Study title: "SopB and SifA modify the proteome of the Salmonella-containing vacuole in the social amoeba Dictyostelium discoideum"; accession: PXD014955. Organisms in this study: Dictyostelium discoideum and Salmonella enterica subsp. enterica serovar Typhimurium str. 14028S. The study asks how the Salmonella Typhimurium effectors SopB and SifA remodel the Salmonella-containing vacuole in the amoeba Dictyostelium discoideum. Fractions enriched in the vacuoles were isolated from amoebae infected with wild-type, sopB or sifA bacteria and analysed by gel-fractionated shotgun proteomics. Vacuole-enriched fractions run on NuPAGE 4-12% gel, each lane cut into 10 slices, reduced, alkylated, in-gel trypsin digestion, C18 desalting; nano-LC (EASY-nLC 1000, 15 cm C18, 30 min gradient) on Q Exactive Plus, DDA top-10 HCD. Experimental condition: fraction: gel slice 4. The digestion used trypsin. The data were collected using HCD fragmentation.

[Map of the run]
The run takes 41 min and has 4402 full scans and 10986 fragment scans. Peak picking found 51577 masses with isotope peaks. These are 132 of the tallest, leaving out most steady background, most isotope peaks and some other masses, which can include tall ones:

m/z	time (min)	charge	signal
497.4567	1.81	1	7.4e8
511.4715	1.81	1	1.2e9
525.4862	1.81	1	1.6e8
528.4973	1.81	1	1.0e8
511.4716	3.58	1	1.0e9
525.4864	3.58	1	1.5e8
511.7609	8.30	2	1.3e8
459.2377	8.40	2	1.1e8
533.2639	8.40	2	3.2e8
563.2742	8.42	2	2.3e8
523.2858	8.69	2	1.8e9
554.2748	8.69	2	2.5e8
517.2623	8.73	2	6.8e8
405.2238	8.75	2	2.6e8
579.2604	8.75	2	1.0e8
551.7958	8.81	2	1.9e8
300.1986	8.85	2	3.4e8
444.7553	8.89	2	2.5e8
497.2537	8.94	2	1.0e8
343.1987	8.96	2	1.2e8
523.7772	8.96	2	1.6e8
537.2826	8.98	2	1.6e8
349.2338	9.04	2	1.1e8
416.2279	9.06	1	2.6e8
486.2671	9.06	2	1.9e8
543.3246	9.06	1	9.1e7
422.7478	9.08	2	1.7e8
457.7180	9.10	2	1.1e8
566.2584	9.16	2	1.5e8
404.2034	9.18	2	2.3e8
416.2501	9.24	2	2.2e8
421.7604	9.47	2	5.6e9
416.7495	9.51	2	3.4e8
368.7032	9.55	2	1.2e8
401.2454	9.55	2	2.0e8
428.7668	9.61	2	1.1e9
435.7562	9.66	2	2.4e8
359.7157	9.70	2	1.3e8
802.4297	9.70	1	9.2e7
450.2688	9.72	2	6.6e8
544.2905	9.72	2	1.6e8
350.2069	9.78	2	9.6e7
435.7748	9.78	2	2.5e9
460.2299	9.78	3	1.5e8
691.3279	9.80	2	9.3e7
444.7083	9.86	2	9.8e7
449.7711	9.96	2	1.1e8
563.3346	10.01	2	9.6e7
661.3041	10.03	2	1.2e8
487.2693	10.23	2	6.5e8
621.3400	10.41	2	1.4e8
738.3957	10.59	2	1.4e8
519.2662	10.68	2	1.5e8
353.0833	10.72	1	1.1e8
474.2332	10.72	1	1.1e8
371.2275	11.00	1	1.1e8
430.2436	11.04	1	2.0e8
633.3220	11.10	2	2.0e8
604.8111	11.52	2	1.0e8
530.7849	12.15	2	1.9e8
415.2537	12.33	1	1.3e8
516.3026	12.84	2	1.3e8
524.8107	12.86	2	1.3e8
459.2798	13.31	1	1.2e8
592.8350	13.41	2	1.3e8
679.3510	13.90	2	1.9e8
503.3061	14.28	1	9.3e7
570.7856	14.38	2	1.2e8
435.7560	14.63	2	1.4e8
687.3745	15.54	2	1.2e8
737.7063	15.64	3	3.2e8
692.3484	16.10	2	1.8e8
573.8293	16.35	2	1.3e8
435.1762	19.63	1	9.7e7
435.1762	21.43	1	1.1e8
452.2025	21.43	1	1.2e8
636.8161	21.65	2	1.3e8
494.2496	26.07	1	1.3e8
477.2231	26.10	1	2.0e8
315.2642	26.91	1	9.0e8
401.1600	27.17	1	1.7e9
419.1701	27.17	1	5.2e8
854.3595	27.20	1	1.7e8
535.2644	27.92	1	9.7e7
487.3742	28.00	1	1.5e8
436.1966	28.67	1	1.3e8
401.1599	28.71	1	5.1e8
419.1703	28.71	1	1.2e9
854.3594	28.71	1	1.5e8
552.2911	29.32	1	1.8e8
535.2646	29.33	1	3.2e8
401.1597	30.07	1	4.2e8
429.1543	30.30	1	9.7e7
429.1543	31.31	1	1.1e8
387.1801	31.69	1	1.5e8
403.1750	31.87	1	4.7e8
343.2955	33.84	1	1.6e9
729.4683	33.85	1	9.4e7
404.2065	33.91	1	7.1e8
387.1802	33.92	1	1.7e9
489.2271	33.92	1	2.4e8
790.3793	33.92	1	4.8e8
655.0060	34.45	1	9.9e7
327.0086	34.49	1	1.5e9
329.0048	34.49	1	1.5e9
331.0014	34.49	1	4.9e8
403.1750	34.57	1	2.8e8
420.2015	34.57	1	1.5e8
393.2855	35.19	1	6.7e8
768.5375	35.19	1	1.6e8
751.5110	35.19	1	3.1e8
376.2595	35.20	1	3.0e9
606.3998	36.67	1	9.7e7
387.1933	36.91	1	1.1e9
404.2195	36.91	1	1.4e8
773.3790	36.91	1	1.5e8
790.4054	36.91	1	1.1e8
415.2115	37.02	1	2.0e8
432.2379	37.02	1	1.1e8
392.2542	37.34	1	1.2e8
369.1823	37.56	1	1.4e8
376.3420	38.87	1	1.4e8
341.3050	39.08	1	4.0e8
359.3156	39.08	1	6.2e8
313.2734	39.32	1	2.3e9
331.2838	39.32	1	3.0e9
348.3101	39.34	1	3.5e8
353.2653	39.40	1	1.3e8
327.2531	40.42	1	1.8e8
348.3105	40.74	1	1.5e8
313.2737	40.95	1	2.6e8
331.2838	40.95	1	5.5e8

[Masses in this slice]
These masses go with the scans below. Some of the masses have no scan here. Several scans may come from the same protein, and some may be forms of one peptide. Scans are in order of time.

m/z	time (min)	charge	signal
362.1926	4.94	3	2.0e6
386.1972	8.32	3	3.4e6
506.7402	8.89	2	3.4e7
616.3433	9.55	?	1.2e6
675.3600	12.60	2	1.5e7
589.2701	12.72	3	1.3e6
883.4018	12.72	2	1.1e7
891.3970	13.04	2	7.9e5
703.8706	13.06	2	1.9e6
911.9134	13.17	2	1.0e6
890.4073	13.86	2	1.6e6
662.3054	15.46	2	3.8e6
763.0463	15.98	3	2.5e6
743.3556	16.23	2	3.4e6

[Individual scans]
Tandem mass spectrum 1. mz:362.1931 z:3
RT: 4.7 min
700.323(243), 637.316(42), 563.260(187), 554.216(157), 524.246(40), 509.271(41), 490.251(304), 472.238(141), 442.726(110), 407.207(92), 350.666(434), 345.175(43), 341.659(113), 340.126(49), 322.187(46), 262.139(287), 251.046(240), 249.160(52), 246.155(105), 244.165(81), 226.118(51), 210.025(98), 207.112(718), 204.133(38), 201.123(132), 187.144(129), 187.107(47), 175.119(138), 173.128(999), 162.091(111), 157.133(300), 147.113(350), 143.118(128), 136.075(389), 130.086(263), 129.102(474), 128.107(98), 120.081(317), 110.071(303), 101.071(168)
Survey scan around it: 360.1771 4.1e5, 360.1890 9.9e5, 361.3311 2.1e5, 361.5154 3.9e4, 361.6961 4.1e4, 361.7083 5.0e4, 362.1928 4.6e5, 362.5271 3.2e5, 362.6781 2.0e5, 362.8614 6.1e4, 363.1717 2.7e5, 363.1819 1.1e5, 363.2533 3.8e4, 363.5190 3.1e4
Peptide: TVAIHSDVDK
Confidence: very strong
Source protein: propionyl-CoA carboxylase (pccA, Q553S7)
Annotated peaks:
110.071  H immonium
129.102  y1-H2O+
130.086  y1-NH3+
147.113  y1+
173.128  a2+
201.123  b2+
244.165  a3+
262.139  y2+
322.187  int(AIH)
340.126  int(HSD)
341.659  y6-H2O++
350.666  y6++
407.207  y7++
442.726  y8++
563.260  y5+
700.323  y6+

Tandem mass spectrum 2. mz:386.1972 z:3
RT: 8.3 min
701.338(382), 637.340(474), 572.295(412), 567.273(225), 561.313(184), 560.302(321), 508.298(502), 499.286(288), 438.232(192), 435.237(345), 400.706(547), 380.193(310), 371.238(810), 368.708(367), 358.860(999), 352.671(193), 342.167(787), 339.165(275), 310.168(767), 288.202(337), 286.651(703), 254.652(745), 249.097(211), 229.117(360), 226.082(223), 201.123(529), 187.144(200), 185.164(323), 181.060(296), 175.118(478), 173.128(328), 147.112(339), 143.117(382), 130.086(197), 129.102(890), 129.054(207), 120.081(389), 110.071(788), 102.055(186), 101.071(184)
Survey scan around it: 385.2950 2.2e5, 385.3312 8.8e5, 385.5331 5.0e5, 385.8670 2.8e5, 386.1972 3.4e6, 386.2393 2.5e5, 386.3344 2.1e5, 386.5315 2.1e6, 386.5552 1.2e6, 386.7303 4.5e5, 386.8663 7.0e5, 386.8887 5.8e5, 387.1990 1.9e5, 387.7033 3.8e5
Peptide: QDLVEHM(ox)IR
Confidence: very strong
Source protein: propionyl-CoA carboxylase (pccA, Q553S7)
Annotated peaks:
101.071  a1+
102.055  E immonium
110.071  H immonium
175.118  y1+
226.082  b2-H2O+
254.652  y4-CH4SO++
286.651  y4++
288.202  y2+
339.165  b3-H2O+
342.167  y5-H2O++
352.671  b6-H2O++
368.708  y6-CH4SO++
371.238  y3-CH4SO+
380.193  precursor-H2O+++
400.706  y6++
435.237  y3+
438.232  b4-H2O+
508.298  y4-CH4SO+
567.273  b5-H2O+
572.295  y4+
637.340  y5-CH4SO+
701.338  y5+

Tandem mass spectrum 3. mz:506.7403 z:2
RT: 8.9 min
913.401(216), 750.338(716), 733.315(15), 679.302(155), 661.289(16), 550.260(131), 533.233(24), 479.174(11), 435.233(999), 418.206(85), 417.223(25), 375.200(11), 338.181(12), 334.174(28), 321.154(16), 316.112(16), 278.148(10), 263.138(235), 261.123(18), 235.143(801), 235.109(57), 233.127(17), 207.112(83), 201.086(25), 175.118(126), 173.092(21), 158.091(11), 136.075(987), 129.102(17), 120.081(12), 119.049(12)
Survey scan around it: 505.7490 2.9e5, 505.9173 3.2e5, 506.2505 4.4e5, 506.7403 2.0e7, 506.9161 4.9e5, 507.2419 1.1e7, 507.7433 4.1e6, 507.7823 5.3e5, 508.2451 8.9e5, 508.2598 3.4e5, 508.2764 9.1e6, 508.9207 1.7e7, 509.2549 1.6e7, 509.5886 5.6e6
Peptide: VYAEDPYR
Confidence: very strong
Source protein: propionyl-CoA carboxylase (pccA, Q553S7)
Annotated peaks:
136.075  Y immonium
158.091  y1-NH3+
173.092  int(AE-CO)
175.118  y1+
201.086  int(AE)
207.112  int(YA-CO)
233.127  int(PY-CO)
235.109  int(YA)
235.143  a2+
261.123  int(PY)
263.138  b2+
316.112  int(AED)
321.154  y2-NH3+
334.174  b3+
338.181  y2+
417.223  y3-H2O+
418.206  y3-NH3+
435.233  y3+
479.174  int(YAED)
533.233  y4-NH3+
550.260  y4+
661.289  y5-H2O+
679.302  y5+
733.315  y6-NH3+
750.338  y6+
913.401  y7+

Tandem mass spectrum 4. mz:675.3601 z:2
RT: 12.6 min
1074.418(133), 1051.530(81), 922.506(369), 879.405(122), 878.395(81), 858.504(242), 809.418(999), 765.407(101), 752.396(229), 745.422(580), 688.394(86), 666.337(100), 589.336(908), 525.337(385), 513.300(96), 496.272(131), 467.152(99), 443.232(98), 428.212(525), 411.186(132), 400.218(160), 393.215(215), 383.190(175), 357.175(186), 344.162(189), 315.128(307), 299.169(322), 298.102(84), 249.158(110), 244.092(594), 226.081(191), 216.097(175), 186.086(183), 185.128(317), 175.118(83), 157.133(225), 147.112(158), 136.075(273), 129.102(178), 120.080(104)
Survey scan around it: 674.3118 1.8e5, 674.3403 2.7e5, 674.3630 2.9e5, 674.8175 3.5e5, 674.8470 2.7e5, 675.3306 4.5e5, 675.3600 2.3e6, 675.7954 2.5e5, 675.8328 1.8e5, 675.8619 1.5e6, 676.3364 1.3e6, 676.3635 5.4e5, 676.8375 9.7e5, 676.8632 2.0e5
Peptide: IANEIGYPVM(ox)VK
Confidence: very strong
Source protein: propionyl-CoA carboxylase (pccA, Q553S7)
Annotated peaks:
129.102  y1-H2O+
136.075  Y immonium
147.112  y1+
157.133  a2+
185.128  b2+
186.086  int(AN)
216.097  int(NE-CO)
226.081  int(NE-H2O)
244.092  int(NE)
299.169  b3+
315.128  int(ANE)
344.162  int(PVM(ox))
357.175  int(NEI)
393.215  y3+
400.218  a4+
411.186  b4-NH3+
428.212  b4+
443.232  int(PVM(ox)V)
525.337  y5-CH4SO+
589.336  y5+
745.422  y7-CH4SO+
752.396  y6+
809.418  y7+
858.504  y8-CH4SO+
922.506  y8+

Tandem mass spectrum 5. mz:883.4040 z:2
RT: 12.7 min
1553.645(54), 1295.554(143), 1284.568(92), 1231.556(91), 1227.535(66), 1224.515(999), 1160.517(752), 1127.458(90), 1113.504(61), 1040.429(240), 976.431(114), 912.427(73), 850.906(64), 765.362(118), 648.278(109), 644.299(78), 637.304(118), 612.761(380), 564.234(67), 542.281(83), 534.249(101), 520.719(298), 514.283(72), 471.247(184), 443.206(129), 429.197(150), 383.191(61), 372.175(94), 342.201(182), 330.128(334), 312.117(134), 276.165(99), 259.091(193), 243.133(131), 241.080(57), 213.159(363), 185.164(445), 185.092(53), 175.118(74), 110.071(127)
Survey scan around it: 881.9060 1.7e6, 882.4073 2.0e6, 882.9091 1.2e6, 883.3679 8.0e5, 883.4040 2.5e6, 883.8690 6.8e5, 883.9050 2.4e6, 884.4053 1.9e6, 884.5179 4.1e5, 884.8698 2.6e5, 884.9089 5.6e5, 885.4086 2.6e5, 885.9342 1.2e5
Peptide: VIEEAPSPFM(ox)DEETR
Confidence: very strong
Source protein: propionyl-CoA carboxylase (pccA, Q553S7)
Annotated peaks:
175.118  y1+
185.092  int(PS)
185.164  a2+
213.159  b2+
241.080  int(EE-H2O)
243.133  int(IE)
259.091  int(EE)
276.165  y2+
312.117  int(EEA-H2O)
330.128  int(EEA)
342.201  b3+
372.175  int(IEE)
471.247  b4+
514.283  a5+
520.719  y8++
534.249  y4+
542.281  b5+
564.234  y9++
612.761  y10++
648.278  y11++
976.431  y8-CH4SO+
1040.429  y8+
1127.458  y9+
1160.517  y10-CH4SO+
1224.515  y10+
1231.556  y11-CH4SO+
1295.554  y11+
1553.645  y13+
Apparently also in the isolation window: FSSC(cam)GGGGGSFGAGGGFGSR (2+, m/z 883.37): y7+ 637.304, y9+ 765.362, y10+ 912.427, y13+ 1113.504, y16+ 1284.568

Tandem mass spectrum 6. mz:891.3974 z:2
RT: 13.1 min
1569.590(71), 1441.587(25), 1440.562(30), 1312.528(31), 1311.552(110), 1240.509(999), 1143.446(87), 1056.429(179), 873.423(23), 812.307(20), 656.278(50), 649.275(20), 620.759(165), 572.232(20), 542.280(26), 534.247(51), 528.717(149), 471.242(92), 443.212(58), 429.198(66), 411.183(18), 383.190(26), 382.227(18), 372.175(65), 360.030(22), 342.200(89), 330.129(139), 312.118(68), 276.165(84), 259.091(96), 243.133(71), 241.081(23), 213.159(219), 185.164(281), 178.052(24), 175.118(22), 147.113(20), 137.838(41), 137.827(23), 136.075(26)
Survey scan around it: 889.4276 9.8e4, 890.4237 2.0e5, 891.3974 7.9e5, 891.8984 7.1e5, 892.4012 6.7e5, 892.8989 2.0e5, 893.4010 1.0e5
Relative to scan 5, the neutral mass is about 15.99 Da heavier. Recurring here: scan 5's b2+, b3+, b4+, b5+, y1+, y2+ and y4+. Moved by the same mass, divided by the ion's charge: scan 5's y8+ to 1056.429, y8++ to 528.717, y9+ to 1143.446, y9++ to 572.232, y10+ to 1240.509.
Peptide: VIEEAPSPFM(diox)DEETR
Confidence: strong
Source protein: propionyl-CoA carboxylase (pccA, Q553S7)
Annotated peaks:
175.118  y1+
185.164  a2+
213.159  b2+
241.081  int(EE-H2O)
243.133  int(IE)
259.091  int(EE)
276.165  y2+
312.118  int(EEA-H2O)
330.129  int(EEA)
342.200  b3+
372.175  int(IEE)
443.212  int(IEEA)
471.242  b4+
528.717  y8++
534.247  y4+
542.280  b5+
572.232  y9++
620.759  y10++
649.275  y5+
656.278  y11++
812.307  y6+
1056.429  y8+
1143.446  y9+
1240.509  y10+
1311.552  y11+

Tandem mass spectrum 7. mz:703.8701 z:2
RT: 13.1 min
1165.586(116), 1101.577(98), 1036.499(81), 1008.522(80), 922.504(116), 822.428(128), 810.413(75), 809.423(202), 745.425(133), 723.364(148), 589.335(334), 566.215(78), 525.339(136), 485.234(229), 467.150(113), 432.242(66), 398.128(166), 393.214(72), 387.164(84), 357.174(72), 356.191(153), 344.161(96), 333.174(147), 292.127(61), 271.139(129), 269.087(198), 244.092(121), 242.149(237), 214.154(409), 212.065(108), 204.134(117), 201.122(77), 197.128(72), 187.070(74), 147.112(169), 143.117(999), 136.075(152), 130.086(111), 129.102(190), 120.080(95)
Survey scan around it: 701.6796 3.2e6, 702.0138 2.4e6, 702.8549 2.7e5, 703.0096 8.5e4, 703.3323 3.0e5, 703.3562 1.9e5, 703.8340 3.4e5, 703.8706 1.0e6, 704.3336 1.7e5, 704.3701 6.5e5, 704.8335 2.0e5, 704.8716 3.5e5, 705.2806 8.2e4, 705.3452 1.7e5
Against scan 4, this peptide measures about 57.02 Da heavier. Shared peaks include scan 4's y1+, y3+, y5+, y7+ and y8+. Moved by the same mass: scan 4's b2+ to 242.149, b3+ to 356.191, b4+ to 485.234.
Peptide: (cam)-IANEIGYPVM(ox)VK
Confidence: moderate
Source protein: propionyl-CoA carboxylase (pccA, Q553S7), if the peptide is right
Annotated peaks:
129.102  y1-H2O+
130.086  y1-NH3+
136.075  Y immonium
143.117  a1+
147.112  y1+
197.128  int(PV)
214.154  a2+
242.149  b2+
244.092  int(NE)
344.161  int(PVM(ox))
356.191  b3+
357.174  int(NEI)
393.214  y3+
485.234  b4+
525.339  y5-CH4SO+
589.335  y5+
745.425  y7-CH4SO+
809.423  y7+
922.504  y8+
1165.586  y10+

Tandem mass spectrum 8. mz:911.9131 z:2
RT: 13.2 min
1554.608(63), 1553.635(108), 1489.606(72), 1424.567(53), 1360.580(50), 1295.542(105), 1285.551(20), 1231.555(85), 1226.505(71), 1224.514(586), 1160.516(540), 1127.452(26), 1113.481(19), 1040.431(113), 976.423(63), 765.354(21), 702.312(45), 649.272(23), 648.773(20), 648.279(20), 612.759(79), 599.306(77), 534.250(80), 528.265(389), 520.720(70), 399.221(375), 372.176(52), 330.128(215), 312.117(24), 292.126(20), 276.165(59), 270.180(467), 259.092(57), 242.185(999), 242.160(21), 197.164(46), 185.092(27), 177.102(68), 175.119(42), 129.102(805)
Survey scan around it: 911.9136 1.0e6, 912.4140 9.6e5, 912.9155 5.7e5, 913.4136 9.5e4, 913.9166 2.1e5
Relative to scan 5, this peptide measures about 57.02 Da heavier. The peaks in common include scan 5's y8+, y8++, y9+, y10+, y10++, y11+, y11++ and y13+. Shifted by that mass: scan 5's b2+ to 270.180, b3+ to 399.221, b4+ to 528.265, b5+ to 599.306.
Peptide: (cam)-VIEEAPSPFM(ox)DEETR
Confidence: moderate
Source protein: propionyl-CoA carboxylase (pccA, Q553S7), if the peptide is right
Annotated peaks:
129.102  a1+
175.119  y1+
185.092  int(PS)
242.185  a2+
259.092  int(EE)
270.180  b2+
276.165  y2+
312.117  int(EEA-H2O)
330.128  int(EEA)
372.176  int(IEE)
399.221  b3+
520.720  y8++
528.265  b4+
534.250  y4+
599.306  b5+
612.759  y10++
648.279  y11++
649.272  y5+
1040.431  y8+
1127.452  y9+
1160.516  y10-CH4SO+
1224.514  y10+
1231.555  y11-CH4SO+
1295.542  y11+
1553.635  y13+

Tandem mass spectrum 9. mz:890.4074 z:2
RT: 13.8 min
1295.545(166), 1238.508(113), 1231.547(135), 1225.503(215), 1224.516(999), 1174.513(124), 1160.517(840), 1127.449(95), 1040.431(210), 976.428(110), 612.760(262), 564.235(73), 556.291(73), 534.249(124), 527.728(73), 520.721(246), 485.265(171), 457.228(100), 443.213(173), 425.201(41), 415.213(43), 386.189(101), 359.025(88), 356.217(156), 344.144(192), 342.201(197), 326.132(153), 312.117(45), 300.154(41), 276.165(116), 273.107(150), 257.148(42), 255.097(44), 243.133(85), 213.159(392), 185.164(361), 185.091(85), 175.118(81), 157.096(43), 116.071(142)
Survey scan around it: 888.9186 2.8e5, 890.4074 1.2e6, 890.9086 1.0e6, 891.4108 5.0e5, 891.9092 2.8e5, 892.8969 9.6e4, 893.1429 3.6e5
Peptide: VIEE(me)APSPFM(ox)DEETR
Confidence: weak
Close rivals: VIE(me)EAPSPFM(ox)DEETR, weak
These differ only in where the modification sits.
Source protein: propionyl-CoA carboxylase (pccA, Q553S7)
Annotated peaks (best match):
157.096  int(PS-CO)
175.118  y1+
185.091  int(PS)
185.164  a2+
213.159  b2+
243.133  int(IE)
255.097  int(EE(me)-H2O)
273.107  int(EE(me))
276.165  y2+
326.132  int(EE(me)A-H2O)
342.201  b3+
344.144  int(EE(me)A)
386.189  int(IEE(me))
457.228  int(IEE(me)A)
520.721  y8++
534.249  y4+
556.291  b5+
564.235  y9++
612.760  y10++
976.428  y8-CH4SO+
1040.431  y8+
1160.517  y10-CH4SO+
1224.516  y10+
1231.547  y11-CH4SO+
1295.545  y11+

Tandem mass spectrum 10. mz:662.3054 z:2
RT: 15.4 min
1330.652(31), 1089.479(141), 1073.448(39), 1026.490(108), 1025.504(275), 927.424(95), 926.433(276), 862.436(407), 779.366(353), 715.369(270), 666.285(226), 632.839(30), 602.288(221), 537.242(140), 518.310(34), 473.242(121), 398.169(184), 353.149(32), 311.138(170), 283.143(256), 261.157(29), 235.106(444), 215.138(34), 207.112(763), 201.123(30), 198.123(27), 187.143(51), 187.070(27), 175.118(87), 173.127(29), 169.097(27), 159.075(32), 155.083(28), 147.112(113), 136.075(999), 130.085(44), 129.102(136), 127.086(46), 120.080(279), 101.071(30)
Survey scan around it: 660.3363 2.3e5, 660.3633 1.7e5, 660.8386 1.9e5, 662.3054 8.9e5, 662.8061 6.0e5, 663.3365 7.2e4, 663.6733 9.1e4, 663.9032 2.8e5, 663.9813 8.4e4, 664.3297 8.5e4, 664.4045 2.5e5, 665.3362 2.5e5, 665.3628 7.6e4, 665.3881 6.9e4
Peptide: SFYFLEM(ox)NTR
Confidence: very strong
Source protein: propionyl-CoA carboxylase (pccA, Q553S7)
Annotated peaks:
120.080  F immonium
136.075  Y immonium
175.118  y1+
207.112  a2+
235.106  b2+
261.157  int(FL)
283.143  int(FY-CO)
311.138  int(FY)
398.169  b3+
473.242  y4-CH4SO+
537.242  y4+
602.288  y5-CH4SO+
666.285  y5+
715.369  y6-CH4SO+
779.366  y6+
862.436  y7-CH4SO+
926.433  y7+
1025.504  y8-CH4SO+

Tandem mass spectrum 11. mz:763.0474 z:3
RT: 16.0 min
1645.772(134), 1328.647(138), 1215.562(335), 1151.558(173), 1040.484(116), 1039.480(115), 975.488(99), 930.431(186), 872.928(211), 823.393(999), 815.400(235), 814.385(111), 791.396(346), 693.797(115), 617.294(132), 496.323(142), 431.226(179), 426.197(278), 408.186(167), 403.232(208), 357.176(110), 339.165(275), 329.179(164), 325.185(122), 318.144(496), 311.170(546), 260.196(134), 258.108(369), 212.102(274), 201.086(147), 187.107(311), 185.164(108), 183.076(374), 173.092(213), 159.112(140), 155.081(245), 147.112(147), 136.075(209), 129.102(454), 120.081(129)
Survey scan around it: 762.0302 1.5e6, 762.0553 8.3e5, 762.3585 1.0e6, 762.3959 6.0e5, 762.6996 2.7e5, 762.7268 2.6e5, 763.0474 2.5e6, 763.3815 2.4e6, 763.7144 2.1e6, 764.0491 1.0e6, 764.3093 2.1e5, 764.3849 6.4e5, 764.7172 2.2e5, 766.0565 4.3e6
Peptide: EAGVSVVPGYIGEVDGM(ox)DHVIK
Confidence: very strong
Source protein: propionyl-CoA carboxylase (pccA, Q553S7)
Annotated peaks:
129.102  y1-H2O+
136.075  Y immonium
147.112  y1+
155.081  int(PG)
159.112  int(VS-CO)
173.092  a2+
183.076  b2-H2O+
187.107  int(VS)
201.086  b2+
258.108  b3+
260.196  y2+
318.144  int(PGY)
329.179  a4+
339.165  b4-H2O+
357.176  b4+
426.197  b5-H2O+
431.226  int(PGYI)
496.323  y4+
617.294  int(PGYIGE)
791.396  y15-CH4SO++
814.385  y15-H2O++
815.400  y7+
823.393  y15++
872.928  y16++
930.431  y8+
1151.558  y11-CH4SO+
1215.562  y11+
1328.647  y12+
1645.772  y15+

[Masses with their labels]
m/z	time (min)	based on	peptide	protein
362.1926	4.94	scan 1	TVAIHSDVDK	pccA
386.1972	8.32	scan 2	QDLVEHM(ox)IR	pccA
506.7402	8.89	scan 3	VYAEDPYR	pccA
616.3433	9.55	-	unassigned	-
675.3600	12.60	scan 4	IANEIGYPVM(ox)VK	pccA
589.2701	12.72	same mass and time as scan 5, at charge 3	VIEEAPSPFM(ox)DEETR	pccA
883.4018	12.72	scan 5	VIEEAPSPFM(ox)DEETR	pccA
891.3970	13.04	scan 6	VIEEAPSPFM(diox)DEETR	pccA
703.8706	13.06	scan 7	(cam)-IANEIGYPVM(ox)VK (uncertain)	pccA, if the peptide is right
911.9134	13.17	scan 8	(cam)-VIEEAPSPFM(ox)DEETR (uncertain)	pccA, if the peptide is right
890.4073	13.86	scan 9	VIEE(me)APSPFM(ox)DEETR (site uncertain)	pccA
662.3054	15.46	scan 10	SFYFLEM(ox)NTR	pccA
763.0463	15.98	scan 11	EAGVSVVPGYIGEVDGM(ox)DHVIK	pccA
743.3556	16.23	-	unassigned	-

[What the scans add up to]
- Scans 1, 2, 3, 4, 5, 6, 9, 10 and 11: 7 peptides of propionyl-CoA carboxylase (pccA, Q553S7). These scans cover residues 58-67, 155-188, 267-281, 312-321, 335-343 and 368-375 of its 714 residues. Scans 7 and 8 may belong here too.